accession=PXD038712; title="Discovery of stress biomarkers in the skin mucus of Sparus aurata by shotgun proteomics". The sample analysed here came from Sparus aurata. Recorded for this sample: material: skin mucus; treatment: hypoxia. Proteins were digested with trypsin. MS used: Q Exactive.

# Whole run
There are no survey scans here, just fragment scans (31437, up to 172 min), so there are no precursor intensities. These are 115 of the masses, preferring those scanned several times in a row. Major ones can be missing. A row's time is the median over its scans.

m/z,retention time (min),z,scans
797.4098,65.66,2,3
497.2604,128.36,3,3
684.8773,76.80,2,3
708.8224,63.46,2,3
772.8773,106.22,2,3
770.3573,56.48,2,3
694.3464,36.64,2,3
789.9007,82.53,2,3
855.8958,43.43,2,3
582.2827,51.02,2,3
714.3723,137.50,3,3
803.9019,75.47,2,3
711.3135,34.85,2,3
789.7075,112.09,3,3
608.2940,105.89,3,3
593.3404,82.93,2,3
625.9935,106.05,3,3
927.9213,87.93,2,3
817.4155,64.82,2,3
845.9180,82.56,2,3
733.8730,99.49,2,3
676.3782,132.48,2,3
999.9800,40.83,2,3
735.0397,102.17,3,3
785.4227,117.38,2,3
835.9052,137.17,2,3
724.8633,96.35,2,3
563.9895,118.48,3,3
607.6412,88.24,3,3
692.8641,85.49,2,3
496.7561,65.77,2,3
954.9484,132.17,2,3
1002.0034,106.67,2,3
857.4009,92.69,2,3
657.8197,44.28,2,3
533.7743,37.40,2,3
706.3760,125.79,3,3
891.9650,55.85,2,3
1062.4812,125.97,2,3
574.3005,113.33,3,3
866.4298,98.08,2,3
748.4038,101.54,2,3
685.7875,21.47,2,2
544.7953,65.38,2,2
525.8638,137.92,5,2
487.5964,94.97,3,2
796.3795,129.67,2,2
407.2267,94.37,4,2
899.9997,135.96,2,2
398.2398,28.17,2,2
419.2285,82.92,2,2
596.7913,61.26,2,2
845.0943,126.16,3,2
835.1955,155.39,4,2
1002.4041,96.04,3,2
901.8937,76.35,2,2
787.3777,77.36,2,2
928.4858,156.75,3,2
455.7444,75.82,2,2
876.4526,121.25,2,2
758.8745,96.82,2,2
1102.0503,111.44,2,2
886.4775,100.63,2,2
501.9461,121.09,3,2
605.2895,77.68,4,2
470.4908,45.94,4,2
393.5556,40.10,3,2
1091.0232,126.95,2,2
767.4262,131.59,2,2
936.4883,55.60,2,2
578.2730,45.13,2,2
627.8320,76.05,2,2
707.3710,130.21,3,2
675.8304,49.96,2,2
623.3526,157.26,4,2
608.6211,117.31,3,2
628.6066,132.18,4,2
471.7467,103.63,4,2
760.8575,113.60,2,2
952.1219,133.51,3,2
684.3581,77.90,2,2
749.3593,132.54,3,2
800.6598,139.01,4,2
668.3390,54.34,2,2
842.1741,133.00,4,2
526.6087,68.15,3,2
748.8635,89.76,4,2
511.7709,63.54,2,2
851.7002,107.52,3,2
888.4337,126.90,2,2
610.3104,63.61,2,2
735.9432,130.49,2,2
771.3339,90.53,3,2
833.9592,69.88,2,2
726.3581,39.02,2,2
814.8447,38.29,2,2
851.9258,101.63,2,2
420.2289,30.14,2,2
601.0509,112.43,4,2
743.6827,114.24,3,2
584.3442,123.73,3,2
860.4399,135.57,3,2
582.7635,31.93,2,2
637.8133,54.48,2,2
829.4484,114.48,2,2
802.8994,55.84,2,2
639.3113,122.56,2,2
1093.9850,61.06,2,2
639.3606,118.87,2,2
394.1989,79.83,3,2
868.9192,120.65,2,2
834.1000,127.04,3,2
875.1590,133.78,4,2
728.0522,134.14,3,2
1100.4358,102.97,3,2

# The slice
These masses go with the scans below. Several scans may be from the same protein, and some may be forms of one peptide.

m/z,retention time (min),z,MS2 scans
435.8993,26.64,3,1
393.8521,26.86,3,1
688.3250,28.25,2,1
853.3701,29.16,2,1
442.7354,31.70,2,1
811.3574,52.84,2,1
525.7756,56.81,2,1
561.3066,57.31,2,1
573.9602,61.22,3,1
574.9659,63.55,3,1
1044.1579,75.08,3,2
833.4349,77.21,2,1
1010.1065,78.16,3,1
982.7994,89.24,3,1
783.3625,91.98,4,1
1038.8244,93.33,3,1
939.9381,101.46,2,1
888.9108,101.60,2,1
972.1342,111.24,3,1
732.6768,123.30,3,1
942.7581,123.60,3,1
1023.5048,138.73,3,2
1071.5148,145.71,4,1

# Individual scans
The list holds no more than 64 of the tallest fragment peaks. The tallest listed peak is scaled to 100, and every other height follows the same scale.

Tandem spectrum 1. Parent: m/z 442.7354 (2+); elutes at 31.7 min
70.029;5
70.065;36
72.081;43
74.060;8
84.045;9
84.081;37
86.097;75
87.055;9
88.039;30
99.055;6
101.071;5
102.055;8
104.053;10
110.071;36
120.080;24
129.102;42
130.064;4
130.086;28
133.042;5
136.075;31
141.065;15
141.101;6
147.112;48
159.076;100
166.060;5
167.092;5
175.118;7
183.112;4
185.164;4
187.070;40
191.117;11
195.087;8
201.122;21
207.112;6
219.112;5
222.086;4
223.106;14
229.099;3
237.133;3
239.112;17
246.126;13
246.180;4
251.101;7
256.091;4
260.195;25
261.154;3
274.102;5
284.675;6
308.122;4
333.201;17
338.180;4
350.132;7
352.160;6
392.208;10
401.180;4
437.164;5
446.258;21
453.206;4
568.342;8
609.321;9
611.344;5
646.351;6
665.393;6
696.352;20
Candidates, best first: {"THVDWVK": 0.99}
Source protein: Adenylyl cyclase-associated protein (CAP1, A0A671U7N5)
Ion assignments: 72.08 = imm(V), 74.06 = a1, 84.08 = imm(K-NH3), 88.04 = imm(D), 110.07 = imm(H), 129.10 = y1-H2O, 130.09 = y1-NH3, 147.11 = y1, 239.11 = b2, 246.18 = y2, 338.18 = b3, 352.16 = int HVD, 392.21 = y6++, 401.18 = int VDW, 453.21 = b4, 646.35 = y5
Probable co-eluting peptide: DASYGELK (2+, m/z 441.71): 187.07 = b2, 260.20 = y2, 274.10 = b3, 437.16 = b4, 446.26 = y4, 609.32 = y5, 696.35 = y6

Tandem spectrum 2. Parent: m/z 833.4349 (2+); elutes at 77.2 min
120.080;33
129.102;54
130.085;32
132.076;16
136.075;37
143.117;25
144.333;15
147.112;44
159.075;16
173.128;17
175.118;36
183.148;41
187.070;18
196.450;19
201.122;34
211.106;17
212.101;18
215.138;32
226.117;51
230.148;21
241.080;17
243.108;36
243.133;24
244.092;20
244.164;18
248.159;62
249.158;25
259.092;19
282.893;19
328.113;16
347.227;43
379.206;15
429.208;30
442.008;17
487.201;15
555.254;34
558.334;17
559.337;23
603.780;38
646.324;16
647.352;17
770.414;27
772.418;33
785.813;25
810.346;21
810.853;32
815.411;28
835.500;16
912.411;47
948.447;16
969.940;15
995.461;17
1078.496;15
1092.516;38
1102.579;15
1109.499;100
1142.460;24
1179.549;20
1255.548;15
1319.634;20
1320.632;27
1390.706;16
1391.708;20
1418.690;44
Candidates, best first: unknown

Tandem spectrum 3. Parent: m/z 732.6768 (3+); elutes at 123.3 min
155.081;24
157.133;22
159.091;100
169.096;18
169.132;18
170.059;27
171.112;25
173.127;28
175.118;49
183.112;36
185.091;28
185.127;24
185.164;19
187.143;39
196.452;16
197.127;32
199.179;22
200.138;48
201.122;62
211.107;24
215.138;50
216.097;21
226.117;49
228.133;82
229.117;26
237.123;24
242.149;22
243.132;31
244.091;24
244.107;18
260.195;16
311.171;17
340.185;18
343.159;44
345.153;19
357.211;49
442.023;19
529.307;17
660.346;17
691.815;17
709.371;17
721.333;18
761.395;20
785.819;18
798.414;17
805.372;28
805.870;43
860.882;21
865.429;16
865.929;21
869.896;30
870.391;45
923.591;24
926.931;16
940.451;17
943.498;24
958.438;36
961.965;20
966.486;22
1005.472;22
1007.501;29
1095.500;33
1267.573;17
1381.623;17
Candidates, best first: {"WGTIEVENTAHC[Carbamidomethyl]EFAYLR": 0.99}
Source protein: Septin 9b (SEPTIN9, A0A671V9H4)
Ion assignments: 159.09 = imm(W), 175.12 = y1, 244.11 = b2, 343.16 = int VEN, 345.15 = b3, 798.41 = y6, 805.37 = y13++, 805.87 = y13++ 13C, 860.88 = y14-H2O++, 869.90 = y14++, 870.39 = y14++ 13C, 958.44 = y7, 1005.47 = y17++, 1095.50 = y8, 1267.57 = y10, 1381.62 = y11

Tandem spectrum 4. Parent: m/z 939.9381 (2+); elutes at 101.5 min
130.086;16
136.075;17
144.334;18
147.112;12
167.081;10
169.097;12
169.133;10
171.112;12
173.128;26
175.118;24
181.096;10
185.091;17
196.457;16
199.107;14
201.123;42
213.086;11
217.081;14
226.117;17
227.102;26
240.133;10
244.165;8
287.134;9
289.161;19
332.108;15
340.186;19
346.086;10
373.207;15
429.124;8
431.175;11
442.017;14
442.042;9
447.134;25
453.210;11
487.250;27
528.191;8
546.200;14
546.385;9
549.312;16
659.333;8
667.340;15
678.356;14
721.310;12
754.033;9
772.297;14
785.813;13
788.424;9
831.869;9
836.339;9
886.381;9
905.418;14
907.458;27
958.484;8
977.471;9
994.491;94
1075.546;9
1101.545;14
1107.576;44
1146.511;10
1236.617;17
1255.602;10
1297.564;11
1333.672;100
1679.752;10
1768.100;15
Candidates, best first: {"VTDDDPELSTQELFNR": 0.99}
Source protein: Cytidine and dCMP deaminase domain-containing protein 1 (cdadc1, A0A671VBP5)
Ion assignments: 173.13 = a2, 175.12 = y1, 185.09 = int DP-CO, 199.11 = int PE-CO, 201.12 = b2, 213.09 = int DP, 217.08 = int TD, 227.10 = int PE, 289.16 = y2, 332.11 = int TDD, 340.19 = int PEL, 346.09 = int DDD, 431.18 = b4, 447.13 = int TDDD, 528.19 = b5-H2O, 546.20 = b5, 549.31 = y4, 667.34 = y11++, 678.36 = y5, 772.30 = b7, 907.46 = y7, 977.47 = y8-NH3, 994.49 = y8, 1107.58 = y9, 1236.62 = y10, 1333.67 = y11

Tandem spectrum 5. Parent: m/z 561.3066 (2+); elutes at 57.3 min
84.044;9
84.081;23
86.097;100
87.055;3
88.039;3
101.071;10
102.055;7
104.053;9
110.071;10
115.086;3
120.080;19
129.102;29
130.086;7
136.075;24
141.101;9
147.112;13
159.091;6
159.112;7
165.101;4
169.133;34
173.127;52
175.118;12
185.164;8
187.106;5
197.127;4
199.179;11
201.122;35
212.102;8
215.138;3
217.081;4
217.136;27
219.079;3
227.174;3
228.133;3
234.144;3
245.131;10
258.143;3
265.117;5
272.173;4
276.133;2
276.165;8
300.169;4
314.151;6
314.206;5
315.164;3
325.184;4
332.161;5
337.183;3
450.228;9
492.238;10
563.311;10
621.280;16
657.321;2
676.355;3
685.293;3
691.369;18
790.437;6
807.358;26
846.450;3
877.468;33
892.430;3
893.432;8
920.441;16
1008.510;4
Candidates, best first: {"LMSVQLSTSR": 0.90}
Source protein: RNA-binding protein 14 (LOC115590315, A0A671VF54)
Ion assignments: 84.04 = imm(Q-NH3), 86.10 = imm(L/I), 101.07 = imm(Q), 104.05 = imm(M), 175.12 = y1, 217.14 = a2, 245.13 = b2, 314.15 = b3-H2O, 315.16 = int SVQ, 332.16 = b3, 337.18 = y6-H2O++, 450.23 = y4, 563.31 = y5, 691.37 = y6, 790.44 = y7, 877.47 = y8, 1008.51 = y9
Probable co-eluting peptide: TVIWESETR (2+, m/z 560.79): 201.12 = b2, 276.17 = y2, 314.21 = b3, 492.24 = y4, 621.28 = y5, 807.36 = y6, 920.44 = y7

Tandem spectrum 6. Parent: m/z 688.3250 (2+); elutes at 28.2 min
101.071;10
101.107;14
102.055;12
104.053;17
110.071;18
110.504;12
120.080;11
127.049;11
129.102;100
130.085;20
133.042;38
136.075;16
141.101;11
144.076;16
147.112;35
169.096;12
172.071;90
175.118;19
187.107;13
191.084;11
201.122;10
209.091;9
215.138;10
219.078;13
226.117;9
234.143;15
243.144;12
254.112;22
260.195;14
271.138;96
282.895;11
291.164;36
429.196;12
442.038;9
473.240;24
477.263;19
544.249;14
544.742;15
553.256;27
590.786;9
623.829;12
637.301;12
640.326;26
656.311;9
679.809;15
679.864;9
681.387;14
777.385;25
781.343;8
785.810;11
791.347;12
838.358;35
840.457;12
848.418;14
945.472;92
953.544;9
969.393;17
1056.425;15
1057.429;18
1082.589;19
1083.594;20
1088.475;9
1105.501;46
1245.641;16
Candidates, best first: {"NGVC[Carbamidomethyl]PAHYSVGSK": 0.99}
Source protein: Small ribosomal subunit protein eS19 (rps19, A0A671WR01)
Ion assignments: 101.11 = imm(K), 110.07 = imm(H), 129.10 = y1-H2O, 130.09 = y1-NH3, 133.04 = imm(C(cam)), 136.08 = imm(Y), 141.10 = int PA-CO, 144.08 = a2, 147.11 = y1, 169.10 = int PA, 172.07 = b2, 187.11 = int SV, 234.14 = y2, 243.14 = a3, 254.11 = b3-NH3, 271.14 = b3, 291.16 = y3, 473.24 = y9++, 477.26 = y5, 544.25 = y10-H2O++, 544.74 = y10-NH3++, 553.26 = y10++, 640.33 = y6, 679.81 = parent-NH3++, 777.39 = y7, 848.42 = y8, 945.47 = y9, 1088.48 = y10-NH3, 1105.50 = y10
Probable co-eluting peptide: MSVSMGSGSSSGSGR (2+, m/z 687.29): 175.12 = y1, 219.08 = b2, 781.34 = y9, 838.36 = y10, 969.39 = y11, 1056.43 = y12

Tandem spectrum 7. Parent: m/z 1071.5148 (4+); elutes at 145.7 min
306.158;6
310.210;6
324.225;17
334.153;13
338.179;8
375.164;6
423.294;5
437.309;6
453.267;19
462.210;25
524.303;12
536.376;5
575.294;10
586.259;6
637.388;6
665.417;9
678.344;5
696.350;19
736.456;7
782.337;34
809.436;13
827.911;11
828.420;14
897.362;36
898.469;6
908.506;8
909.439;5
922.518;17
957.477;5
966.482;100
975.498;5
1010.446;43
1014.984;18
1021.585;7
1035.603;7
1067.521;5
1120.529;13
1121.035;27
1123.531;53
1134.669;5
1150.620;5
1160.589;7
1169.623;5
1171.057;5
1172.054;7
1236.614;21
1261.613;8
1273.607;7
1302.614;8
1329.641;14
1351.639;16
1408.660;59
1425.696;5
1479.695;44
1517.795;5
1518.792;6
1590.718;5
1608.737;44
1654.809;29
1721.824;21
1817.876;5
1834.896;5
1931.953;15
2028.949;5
Candidates, best first: {"FWQLPGVFSTQVGYAGGFTPNPNYPEVC[Carbamidomethyl]TGLTGHTEVVR": 0.90}
Source protein: Mitochondrial peptide methionine sulfoxide reductase (msrab, A0A671VAG4)
Ion assignments: 306.16 = a2, 334.15 = b2, 375.16 = int PNY, 462.21 = b3, 575.29 = b4, 586.26 = int PNPNY, 827.91 = y15++, 898.47 = y8, 909.44 = y16++, 957.48 = b8-H2O, 975.50 = b8, 1014.98 = y18++, 1120.53 = y20++, 1121.04 = y20++ 13C, 1169.62 = y11, 1171.06 = y21++, 1329.64 = y12, 1654.81 = y15, 1721.82 = b16-NH3, 1817.88 = y16, 2028.95 = y18

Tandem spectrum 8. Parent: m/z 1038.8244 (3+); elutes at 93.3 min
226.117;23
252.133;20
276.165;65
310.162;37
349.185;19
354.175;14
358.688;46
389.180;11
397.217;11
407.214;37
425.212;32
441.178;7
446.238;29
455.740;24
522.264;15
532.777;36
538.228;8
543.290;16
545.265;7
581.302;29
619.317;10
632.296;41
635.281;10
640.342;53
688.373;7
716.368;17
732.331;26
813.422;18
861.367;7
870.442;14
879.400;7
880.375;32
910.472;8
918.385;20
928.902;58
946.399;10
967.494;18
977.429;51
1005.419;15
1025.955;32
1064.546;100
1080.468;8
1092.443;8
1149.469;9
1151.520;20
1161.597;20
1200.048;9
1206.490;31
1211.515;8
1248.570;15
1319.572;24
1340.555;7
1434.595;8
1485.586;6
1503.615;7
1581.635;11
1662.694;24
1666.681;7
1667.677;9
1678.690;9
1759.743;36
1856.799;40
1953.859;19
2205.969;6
Candidates, best first: {"PAAGGAPPPPPPGPPPPPMDLGGSSGGGDSGPDTR": 0.60, "APAGGAPPPPPPGPPPPPMDLGGSSGGGDSGPDTR": 0.15}
Ion assignments (top candidate): 226.12 = int GAP, 252.13 = int PPG, 276.17 = y2, 349.19 = int PPPG, 354.18 = b5, 397.22 = a6, 425.21 = b6, 441.18 = int PPMD, 446.24 = int PPPPG, 522.26 = b7, 538.23 = int PPPMD, 543.29 = int PPPPPG, 545.27 = y5, 619.32 = b8, 632.30 = y6, 635.28 = int PPPPMD, 688.37 = a9, 716.37 = b9, 813.42 = b10, 861.37 = y9, 880.38 = y19++, 910.47 = b11, 918.39 = y10, 928.90 = y20++, 977.43 = y21++, 1005.42 = y11, 1025.96 = y22++, 1064.55 = b13, 1092.44 = y12, 1149.47 = y13, 1151.52 = y25++, 1161.60 = b14, 1200.05 = y26++, 1206.49 = y14, 1248.57 = y27++, 1319.57 = y15, 1434.60 = y16, 1662.69 = y18, 1759.74 = y19, 1856.80 = y20, 1953.86 = y21

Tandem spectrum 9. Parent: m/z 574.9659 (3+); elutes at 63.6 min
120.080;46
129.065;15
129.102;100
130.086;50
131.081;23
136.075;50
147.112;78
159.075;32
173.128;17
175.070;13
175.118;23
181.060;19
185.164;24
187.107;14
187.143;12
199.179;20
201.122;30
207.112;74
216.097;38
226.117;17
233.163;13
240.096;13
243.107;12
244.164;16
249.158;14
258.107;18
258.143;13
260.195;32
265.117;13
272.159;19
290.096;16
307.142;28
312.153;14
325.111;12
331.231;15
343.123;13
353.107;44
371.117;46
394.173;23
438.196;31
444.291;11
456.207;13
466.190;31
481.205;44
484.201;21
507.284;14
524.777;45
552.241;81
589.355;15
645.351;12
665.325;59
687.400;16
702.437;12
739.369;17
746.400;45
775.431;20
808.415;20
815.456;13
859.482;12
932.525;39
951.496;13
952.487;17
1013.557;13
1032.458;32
Candidates, best first: {"SAIYTSSPTQQEVALK": 0.99}
Source protein: Mitochondrial peptide methionine sulfoxide reductase (msrab, A0A671VAG4)
Ion assignments: 129.10 = y1-H2O, 130.09 = y1-NH3, 131.08 = a2, 136.08 = imm(Y), 147.11 = y1, 159.08 = b2, 244.16 = a3, 260.20 = y2, 272.16 = b3, 331.23 = y3, 507.28 = y9++, 687.40 = y6, 815.46 = y7, 1013.56 = y9

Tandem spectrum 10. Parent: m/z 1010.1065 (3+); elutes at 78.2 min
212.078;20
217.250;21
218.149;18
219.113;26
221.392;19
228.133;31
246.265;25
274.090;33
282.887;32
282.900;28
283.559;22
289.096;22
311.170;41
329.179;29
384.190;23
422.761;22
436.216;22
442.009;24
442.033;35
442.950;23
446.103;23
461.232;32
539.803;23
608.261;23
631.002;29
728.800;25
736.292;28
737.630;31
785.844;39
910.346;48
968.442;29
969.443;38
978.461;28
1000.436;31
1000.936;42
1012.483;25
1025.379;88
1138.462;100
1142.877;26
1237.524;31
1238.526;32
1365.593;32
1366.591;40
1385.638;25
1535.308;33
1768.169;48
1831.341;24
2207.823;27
Candidates, best first: {"VQTIQGEPISC[Carbamidomethyl]C[Carbamidomethyl]QC[Carbamidomethyl]GAVLDSSC[Carbamidomethyl]DNEAK via the M+2 peak": 0.90}
Source protein: Circularly permutated Ras protein 1-like (LOC115570700, A0A671W6B8)
Ion assignments: 218.15 = y2, 228.13 = b2, 289.10 = int C[Carbamidomethyl]GA, 311.17 = b3-H2O, 329.18 = b3, 461.23 = y4, 736.29 = y6, 910.35 = y8, 1025.38 = y9, 1138.46 = y10, 1237.52 = y11, 1238.53 = y11 13C, 1365.59 = y13, 1366.59 = y13 13C

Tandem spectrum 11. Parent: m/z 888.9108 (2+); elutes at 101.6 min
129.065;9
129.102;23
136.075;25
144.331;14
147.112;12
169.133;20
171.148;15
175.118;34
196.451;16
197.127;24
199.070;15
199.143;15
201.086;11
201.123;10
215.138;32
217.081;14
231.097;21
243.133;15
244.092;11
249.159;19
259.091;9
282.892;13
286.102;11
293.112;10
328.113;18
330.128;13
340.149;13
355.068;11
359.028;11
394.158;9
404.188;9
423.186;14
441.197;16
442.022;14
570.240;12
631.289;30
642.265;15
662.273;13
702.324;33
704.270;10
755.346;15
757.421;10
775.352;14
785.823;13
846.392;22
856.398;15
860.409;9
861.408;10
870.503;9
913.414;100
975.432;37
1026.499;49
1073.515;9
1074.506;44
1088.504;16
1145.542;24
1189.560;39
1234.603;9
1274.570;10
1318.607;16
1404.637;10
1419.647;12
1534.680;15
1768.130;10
Candidates, best first: {"EIDTEYIGTIC[Carbamidomethyl]GSYR": 0.99}
Source protein: DNA polymerase (POLB, A0A671YLY0)
Ion assignments: 136.08 = imm(Y), 175.12 = y1, 215.14 = a2, 243.13 = b2, 340.15 = b3-H2O, 394.16 = int TEY, 441.20 = b4-H2O, 570.24 = b5-H2O, 642.27 = y5, 755.35 = y6, 846.39 = b7-H2O, 856.40 = y7, 913.41 = y8, 1026.50 = y9, 1189.56 = y10, 1318.61 = y11, 1419.65 = y12, 1534.68 = y13

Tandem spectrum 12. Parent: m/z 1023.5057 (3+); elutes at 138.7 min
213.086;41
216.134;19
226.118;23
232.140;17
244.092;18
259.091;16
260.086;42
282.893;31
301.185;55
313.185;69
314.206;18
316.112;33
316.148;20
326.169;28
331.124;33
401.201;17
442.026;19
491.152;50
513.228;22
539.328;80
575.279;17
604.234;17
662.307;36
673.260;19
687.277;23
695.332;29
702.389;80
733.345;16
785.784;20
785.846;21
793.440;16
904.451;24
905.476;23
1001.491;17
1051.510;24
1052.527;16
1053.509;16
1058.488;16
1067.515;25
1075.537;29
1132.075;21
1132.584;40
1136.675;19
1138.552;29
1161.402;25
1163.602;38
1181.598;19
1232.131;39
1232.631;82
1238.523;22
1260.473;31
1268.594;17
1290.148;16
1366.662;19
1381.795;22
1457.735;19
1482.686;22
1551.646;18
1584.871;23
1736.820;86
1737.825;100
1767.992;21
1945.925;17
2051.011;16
Candidates, best first: unassigned

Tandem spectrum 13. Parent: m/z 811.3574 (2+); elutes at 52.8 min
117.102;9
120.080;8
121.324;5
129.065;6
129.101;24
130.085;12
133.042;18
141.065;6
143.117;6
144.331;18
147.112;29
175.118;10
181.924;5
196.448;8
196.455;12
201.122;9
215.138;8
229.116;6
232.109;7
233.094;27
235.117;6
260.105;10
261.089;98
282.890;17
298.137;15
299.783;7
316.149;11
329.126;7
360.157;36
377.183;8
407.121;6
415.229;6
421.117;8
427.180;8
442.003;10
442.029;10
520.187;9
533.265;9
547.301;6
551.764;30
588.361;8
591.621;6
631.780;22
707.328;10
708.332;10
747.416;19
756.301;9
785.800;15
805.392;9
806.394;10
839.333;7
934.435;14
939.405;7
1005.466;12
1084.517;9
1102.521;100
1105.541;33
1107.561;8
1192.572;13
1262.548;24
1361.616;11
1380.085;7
Candidates, best first: {"MEVC[Carbamidomethyl]PAEEEEATVK": 0.99}
Source protein: REST corepressor 1 (RCOR1, A0A671YNV4)
Ion assignments: 129.10 = y1-H2O, 130.09 = y1-NH3, 133.04 = imm(C(cam)), 147.11 = y1, 201.12 = int TV, 229.12 = int EV, 232.11 = int VC[Carbamidomethyl]-CO, 233.09 = a2, 260.11 = int VC[Carbamidomethyl], 261.09 = b2, 298.14 = int PAE, 329.13 = int C[Carbamidomethyl]PA, 360.16 = b3, 427.18 = int PAEE, 520.19 = b4, 547.30 = y5, 551.76 = y10++, 631.78 = y11++, 805.39 = y7, 934.44 = y8, 1005.47 = y9, 1084.52 = y10-H2O, 1102.52 = y10, 1262.55 = y11, 1361.62 = y12

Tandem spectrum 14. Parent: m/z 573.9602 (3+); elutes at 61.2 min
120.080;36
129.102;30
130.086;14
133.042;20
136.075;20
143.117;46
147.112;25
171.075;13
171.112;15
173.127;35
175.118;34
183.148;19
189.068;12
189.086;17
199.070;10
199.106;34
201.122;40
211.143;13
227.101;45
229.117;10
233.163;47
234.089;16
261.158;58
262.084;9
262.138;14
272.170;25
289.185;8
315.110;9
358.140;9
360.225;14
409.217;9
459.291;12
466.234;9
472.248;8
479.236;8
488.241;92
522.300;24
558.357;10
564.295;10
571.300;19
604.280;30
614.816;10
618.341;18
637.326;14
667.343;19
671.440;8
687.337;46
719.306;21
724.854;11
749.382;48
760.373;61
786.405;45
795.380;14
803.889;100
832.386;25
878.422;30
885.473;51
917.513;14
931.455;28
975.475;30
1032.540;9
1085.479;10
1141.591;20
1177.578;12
Candidates, best first: {"LSADRPLNSEDIYAR": 0.99}
Source protein: Ornithine aminotransferase, mitochondrial (OAT, A0A671Y5D7)
Ion assignments: 136.08 = imm(Y), 173.13 = a2, 175.12 = y1, 201.12 = b2, 409.22 = y3, 522.30 = y4, 637.33 = y5, 667.34 = y11++, 724.85 = y12++, 760.37 = y13++, 795.38 = y14-NH3++, 803.89 = y14++, 1177.58 = y10
Probable co-eluting peptide: AVPEMTAALDK (2+, m/z 573.30): 147.11 = y1, 171.11 = b2, 262.14 = y2, 618.34 = y6, 749.38 = y7, 878.42 = y8, 975.48 = y9

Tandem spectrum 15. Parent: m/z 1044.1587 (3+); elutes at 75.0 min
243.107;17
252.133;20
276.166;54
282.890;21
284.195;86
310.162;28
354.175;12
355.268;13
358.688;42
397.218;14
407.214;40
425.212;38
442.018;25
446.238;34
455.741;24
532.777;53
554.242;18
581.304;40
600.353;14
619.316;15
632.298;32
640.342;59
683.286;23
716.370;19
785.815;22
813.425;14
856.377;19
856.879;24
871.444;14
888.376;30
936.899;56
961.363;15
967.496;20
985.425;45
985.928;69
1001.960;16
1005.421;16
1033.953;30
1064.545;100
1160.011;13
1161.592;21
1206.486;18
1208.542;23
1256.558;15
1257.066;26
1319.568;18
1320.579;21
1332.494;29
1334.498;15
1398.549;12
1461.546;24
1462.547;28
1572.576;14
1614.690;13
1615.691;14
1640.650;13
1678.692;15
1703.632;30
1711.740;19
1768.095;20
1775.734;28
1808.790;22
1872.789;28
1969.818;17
Candidates, best first: {"PAAGGAPPPPPPGPPPPPM[Oxidation]DLGGSSGGGDSGPDTR": 0.65, "APAGGAPPPPPPGPPPPPM[Oxidation]DLGGSSGGGDSGPDTR": 0.10}
Ion assignments (top candidate): 252.13 = int PPG, 276.17 = y2, 354.18 = b5, 397.22 = a6, 425.21 = b6, 446.24 = int PPPPG, 619.32 = b8, 632.30 = y6, 716.37 = b9, 813.43 = b10, 856.38 = y19-CH4SO++, 856.88 = y19-CH4SO++ 13C, 888.38 = y19++, 936.90 = y20++, 985.43 = y21++, 985.93 = y21++ 13C, 1005.42 = y11, 1033.95 = y22++, 1064.55 = b13, 1161.59 = b14, 1206.49 = y14, 1256.56 = y27++, 1257.07 = y27++ 13C, 1319.57 = y15, 1320.58 = y15 13C, 1614.69 = y18-CH4SO, 1615.69 = y18-CH4SO 13C, 1678.69 = y18, 1711.74 = y19-CH4SO, 1775.73 = y19, 1808.79 = y20-CH4SO, 1872.79 = y20, 1969.82 = y21
Probable co-eluting peptide: VLAVNQENEQM[Oxidation]MEDYEK (2+, m/z 1043.46): 284.20 = b3, 554.24 = y4, 683.29 = y5, 961.36 = y7, 1332.49 = y10, 1461.55 = y11, 1703.63 = y13

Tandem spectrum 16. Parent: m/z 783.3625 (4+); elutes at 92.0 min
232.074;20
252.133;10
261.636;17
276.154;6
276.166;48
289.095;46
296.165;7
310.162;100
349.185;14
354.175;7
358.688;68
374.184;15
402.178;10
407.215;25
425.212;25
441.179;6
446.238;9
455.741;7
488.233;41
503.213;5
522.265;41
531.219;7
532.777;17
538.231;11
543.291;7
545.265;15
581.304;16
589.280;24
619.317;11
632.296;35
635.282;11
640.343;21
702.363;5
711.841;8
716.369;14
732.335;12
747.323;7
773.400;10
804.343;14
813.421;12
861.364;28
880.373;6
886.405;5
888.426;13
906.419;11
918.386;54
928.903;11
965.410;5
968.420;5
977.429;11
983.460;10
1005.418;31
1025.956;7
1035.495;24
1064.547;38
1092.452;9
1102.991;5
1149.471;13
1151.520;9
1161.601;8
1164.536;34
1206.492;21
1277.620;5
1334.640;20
Candidates, best first: {"APAGGAPPPPPPGPPPPPM[Oxidation]DLGGSSGGGDSGPDTR": 0.80}
Source protein: Adenylyl cyclase-associated protein (CAP1, A0A671U7N5), if the peptide is right
Ion assignments: 252.13 = int PPG, 276.17 = y2, 349.19 = int PPPG, 354.18 = b5, 425.21 = b6, 446.24 = int PPPPG, 503.21 = y11++, 522.27 = b7, 543.29 = int PPPPPG, 545.27 = y5, 619.32 = b8, 632.30 = y6, 716.37 = b9, 747.32 = y7, 804.34 = y8, 813.42 = b10, 861.36 = y9, 918.39 = y10, 1005.42 = y11, 1064.55 = b13, 1092.45 = y12, 1149.47 = y13, 1161.60 = b14, 1206.49 = y14

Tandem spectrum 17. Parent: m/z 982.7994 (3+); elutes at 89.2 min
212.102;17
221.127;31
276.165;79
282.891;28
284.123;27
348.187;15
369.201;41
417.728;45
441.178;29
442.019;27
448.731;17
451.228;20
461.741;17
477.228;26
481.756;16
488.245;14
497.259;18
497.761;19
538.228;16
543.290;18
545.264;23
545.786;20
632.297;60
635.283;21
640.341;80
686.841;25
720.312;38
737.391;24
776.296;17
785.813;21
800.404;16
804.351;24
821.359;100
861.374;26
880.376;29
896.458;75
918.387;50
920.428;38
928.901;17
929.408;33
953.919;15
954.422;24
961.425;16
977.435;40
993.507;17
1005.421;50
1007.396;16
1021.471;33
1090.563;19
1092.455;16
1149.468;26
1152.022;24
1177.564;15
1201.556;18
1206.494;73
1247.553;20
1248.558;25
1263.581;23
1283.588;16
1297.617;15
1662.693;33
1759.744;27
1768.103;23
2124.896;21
Candidates, best first: {"AGGAPPPPPPGPPPPPMDLGGSSGGGDSGPDTR": 0.99}
Source protein: Adenylyl cyclase-associated protein (CAP1, A0A671U7N5)
Ion assignments: 276.17 = y2, 441.18 = int PPMD, 451.23 = b6, 488.25 = y4, 538.23 = int PPPMD, 543.29 = int PPPPPG, 545.26 = y5, 632.30 = y6, 635.28 = int PPPPMD, 804.35 = y8, 861.37 = y9, 880.38 = y19++, 896.46 = b11, 918.39 = y10, 928.90 = y20++, 929.41 = y20++ 13C, 977.44 = y21++, 993.51 = b12, 1005.42 = y11, 1090.56 = b13, 1092.46 = y12, 1149.47 = y13, 1206.49 = y14, 1248.56 = y27++, 1662.69 = y18, 1759.74 = y19

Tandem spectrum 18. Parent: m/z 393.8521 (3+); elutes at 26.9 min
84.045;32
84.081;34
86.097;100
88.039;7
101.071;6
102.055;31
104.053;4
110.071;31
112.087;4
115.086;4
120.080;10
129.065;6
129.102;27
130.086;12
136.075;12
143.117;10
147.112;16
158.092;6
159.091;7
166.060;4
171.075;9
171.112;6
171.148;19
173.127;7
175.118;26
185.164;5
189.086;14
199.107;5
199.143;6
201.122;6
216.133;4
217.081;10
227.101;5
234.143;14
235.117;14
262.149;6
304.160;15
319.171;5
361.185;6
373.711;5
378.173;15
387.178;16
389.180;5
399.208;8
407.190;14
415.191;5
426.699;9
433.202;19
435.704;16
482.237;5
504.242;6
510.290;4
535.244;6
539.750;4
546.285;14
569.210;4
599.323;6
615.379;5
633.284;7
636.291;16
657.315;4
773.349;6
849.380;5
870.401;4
Candidates, best first: {"TDGC[Carbamidomethyl]HVYLSK": 0.99}
Source protein: Adenylyl cyclase-associated protein (CAP1, A0A671U7N5)
Ion assignments: 84.08 = imm(K-NH3), 86.10 = imm(L/I), 88.04 = imm(D), 110.07 = imm(H), 129.10 = y1-H2O, 130.09 = y1-NH3, 136.08 = imm(Y), 147.11 = y1, 189.09 = a2, 216.13 = y2-H2O, 217.08 = b2, 234.14 = y2, 373.71 = y6++, 482.24 = y8++, 510.29 = y4, 539.75 = y9++

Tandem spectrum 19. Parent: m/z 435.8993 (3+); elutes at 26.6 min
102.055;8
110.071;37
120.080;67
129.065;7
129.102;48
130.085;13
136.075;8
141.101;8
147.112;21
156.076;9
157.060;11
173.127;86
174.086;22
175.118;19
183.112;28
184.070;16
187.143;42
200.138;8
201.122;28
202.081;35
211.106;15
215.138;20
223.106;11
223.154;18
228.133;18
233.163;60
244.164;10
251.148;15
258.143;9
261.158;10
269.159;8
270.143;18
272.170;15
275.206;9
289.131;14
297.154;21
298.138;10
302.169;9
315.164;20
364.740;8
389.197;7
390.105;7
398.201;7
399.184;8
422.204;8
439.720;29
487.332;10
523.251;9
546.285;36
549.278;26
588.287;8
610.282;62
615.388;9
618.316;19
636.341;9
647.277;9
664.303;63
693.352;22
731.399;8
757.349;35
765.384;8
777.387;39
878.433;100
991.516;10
Candidates, best first: {"INSITIDNC[Carbamidomethyl]KK": 0.99}
Source protein: Adenylyl cyclase-associated protein (CAP1, A0A671U7N5)
Ion assignments: 129.10 = y1-H2O, 130.09 = y1-NH3, 147.11 = y1, 200.14 = a2, 211.11 = b2-NH3, 228.13 = b2, 275.21 = y2, 297.15 = b3-H2O, 298.14 = b3-NH3, 302.17 = int SIT, 315.16 = b3, 389.20 = y6++, 390.11 = int DNC[Carbamidomethyl], 398.20 = y10+++, 439.72 = y7++, 549.28 = y4, 588.29 = y10-NH3++, 647.28 = y5-NH3, 664.30 = y5, 777.39 = y6, 878.43 = y7, 991.52 = y8

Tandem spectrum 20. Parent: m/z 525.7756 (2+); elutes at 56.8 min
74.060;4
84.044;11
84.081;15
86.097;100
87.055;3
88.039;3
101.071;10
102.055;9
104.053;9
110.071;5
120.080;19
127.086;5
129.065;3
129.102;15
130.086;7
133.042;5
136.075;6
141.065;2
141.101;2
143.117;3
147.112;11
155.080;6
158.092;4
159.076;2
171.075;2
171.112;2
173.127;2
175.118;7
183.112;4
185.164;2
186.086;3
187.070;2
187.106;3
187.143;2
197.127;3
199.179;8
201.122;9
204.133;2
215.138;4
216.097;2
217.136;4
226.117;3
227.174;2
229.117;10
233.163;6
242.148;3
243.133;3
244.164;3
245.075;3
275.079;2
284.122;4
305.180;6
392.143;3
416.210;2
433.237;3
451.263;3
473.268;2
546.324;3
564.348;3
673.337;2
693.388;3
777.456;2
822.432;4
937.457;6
Candidates, best first: {"IDEFLQTGK": 0.99}
Source protein: DNA polymerase (POLB, A0A671YLY0)
Ion assignments: 74.06 = imm(T), 84.04 = imm(E-H2O), 84.08 = imm(K-NH3), 86.10 = imm(L/I), 88.04 = imm(D), 101.07 = imm(Q), 102.06 = imm(E), 120.08 = imm(F), 129.10 = y1-H2O, 130.09 = y1-NH3, 141.07 = int TG-H2O, 147.11 = y1, 159.08 = int TG, 187.11 = y2-NH3, 201.12 = a2, 204.13 = y2, 229.12 = b2, 242.15 = int LQ, 245.08 = int DE, 305.18 = y3, 392.14 = int DEF, 416.21 = y4-NH3, 433.24 = y4, 546.32 = y5, 693.39 = y6, 822.43 = y7, 937.46 = y8

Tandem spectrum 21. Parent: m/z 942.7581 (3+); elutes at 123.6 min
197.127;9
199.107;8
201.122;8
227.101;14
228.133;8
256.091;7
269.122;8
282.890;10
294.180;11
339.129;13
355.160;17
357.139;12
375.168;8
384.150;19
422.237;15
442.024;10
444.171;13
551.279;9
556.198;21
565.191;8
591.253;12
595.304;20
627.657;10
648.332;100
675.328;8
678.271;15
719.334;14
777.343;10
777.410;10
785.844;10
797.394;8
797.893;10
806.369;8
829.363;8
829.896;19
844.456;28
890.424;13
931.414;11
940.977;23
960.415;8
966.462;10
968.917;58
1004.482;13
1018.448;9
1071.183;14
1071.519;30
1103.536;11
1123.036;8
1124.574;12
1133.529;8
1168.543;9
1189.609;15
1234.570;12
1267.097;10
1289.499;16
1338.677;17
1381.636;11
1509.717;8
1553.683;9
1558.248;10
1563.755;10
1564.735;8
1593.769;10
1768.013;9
Candidates, best first: {"SSEM[Oxidation]NILVPGNDGDFTEC[Carbamidomethyl]PVPEQFK": 0.99}
Source protein: Adenylyl cyclase-associated protein (CAP1, A0A671U7N5)
Ion assignments: 269.12 = int PGN, 294.18 = y2, 355.16 = int PEQ, 375.17 = int M[Oxidation]NI, 384.15 = int PGND, 422.24 = y3, 551.28 = y4, 556.20 = int PGNDGD, 565.19 = b5, 648.33 = y5, 678.27 = b6, 777.34 = y13++, 844.46 = y7, 890.42 = b8, 968.92 = y17++, 1004.48 = y8, 1018.45 = y18++, 1133.53 = y9, 1234.57 = y10, 1381.64 = y11, 1553.68 = y13

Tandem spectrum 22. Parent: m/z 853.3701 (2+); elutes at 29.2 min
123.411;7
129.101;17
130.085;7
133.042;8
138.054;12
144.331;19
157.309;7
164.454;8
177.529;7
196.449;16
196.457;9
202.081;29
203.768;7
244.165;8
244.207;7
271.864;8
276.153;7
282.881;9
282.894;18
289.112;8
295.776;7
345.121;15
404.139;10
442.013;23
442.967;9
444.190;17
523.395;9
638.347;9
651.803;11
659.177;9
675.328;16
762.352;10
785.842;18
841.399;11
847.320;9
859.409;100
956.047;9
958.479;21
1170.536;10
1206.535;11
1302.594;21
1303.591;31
Candidates, best first: {"SNSDPSC[Carbamidomethyl]VPSPTGSADK": 0.90}
Source protein: Circularly permutated Ras protein 1-like (LOC115570700, A0A671W6B8)
Ion assignments: 129.10 = y1-H2O, 130.09 = y1-NH3, 133.04 = imm(C(cam)), 202.08 = b2, 289.11 = b3, 345.12 = int PSC[Carbamidomethyl], 404.14 = b4, 444.19 = int PSC[Carbamidomethyl]V, 651.80 = y13++, 675.33 = y7, 762.35 = y8, 841.40 = y9-H2O, 847.32 = b8, 859.41 = y9, 958.48 = y10, 1302.59 = y13, 1303.59 = y13 13C

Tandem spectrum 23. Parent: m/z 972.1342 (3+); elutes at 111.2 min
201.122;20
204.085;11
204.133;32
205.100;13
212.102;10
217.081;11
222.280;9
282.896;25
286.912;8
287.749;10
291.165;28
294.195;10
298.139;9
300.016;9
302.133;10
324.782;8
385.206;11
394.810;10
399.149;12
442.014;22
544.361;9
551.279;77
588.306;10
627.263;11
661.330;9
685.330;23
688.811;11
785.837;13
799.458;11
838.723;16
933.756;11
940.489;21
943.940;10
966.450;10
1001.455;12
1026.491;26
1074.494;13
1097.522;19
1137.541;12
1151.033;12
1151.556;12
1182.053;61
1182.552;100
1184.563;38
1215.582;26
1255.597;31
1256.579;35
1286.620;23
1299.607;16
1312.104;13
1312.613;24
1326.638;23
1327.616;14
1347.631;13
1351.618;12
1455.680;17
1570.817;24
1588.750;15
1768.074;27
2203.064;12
Candidates, best first: unknown

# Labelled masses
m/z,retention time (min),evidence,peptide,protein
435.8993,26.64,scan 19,INSITIDNC[Carbamidomethyl]KK,CAP1
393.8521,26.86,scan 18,TDGC[Carbamidomethyl]HVYLSK,CAP1
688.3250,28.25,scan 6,NGVC[Carbamidomethyl]PAHYSVGSK,rps19
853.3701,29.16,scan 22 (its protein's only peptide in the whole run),SNSDPSC[Carbamidomethyl]VPSPTGSADK,Circularly permutated Ras protein 1-like (A0A671W6B8) (rests on one peptide)
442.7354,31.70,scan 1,THVDWVK,CAP1
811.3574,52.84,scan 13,MEVC[Carbamidomethyl]PAEEEEATVK,RCOR1
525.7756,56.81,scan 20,IDEFLQTGK,POLB
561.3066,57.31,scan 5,LMSVQLSTSR,RNA-binding protein 14 (A0A671VF54)
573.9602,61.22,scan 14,LSADRPLNSEDIYAR,OAT
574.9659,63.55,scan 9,SAIYTSSPTQQEVALK,msrab
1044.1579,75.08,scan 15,PAAGGAPPPPPPGPPPPPM[Oxidation]DLGGSSGGGDSGPDTR (uncertain),-
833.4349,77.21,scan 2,no label,-
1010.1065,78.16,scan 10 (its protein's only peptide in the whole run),VQTIQGEPISC[Carbamidomethyl]C[Carbamidomethyl]QC[Carbamidomethyl]GAVLDSSC[Carbamidomethyl]DNEAK via the M+2 peak,Circularly permutated Ras protein 1-like (A0A671W6B8) (rests on one peptide)
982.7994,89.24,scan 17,AGGAPPPPPPGPPPPPMDLGGSSGGGDSGPDTR,CAP1
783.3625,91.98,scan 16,APAGGAPPPPPPGPPPPPM[Oxidation]DLGGSSGGGDSGPDTR (uncertain),"CAP1, if the peptide is right"
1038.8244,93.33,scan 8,PAAGGAPPPPPPGPPPPPMDLGGSSGGGDSGPDTR (uncertain),-
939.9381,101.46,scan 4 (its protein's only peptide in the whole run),VTDDDPELSTQELFNR,cdadc1 (rests on one peptide)
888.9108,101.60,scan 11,EIDTEYIGTIC[Carbamidomethyl]GSYR,POLB
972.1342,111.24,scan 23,no label,-
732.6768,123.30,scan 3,WGTIEVENTAHC[Carbamidomethyl]EFAYLR,SEPTIN9
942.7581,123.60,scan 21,SSEM[Oxidation]NILVPGNDGDFTEC[Carbamidomethyl]PVPEQFK,CAP1
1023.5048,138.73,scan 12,no label,-
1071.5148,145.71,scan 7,FWQLPGVFSTQVGYAGGFTPNPNYPEVC[Carbamidomethyl]TGLTGHTEVVR,msrab

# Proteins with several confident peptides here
- Scans 1, 17, 18, 19 and 21: 5 peptides of Adenylyl cyclase-associated protein (CAP1, A0A671U7N5). These scans cover residues 178-184, 225-257, 369-379, 415-424 and 436-460 of its 477 residues. Scan 16 may belong here too.
- Scans 7 and 9: 2 peptides of Mitochondrial peptide methionine sulfoxide reductase (msrab, A0A671VAG4). These scans cover residues 128-166 and 205-220 of its 284 residues.
- Scans 10 and 22: 2 peptides of Circularly permutated Ras protein 1-like (LOC115570700, A0A671W6B8). These scans cover residues 220-236 and 259-285 of its 768 residues.
- Scans 11 and 20: 2 peptides of DNA polymerase (POLB, A0A671YLY0). These scans cover residues 73-81 and 168-182 of its 336 residues.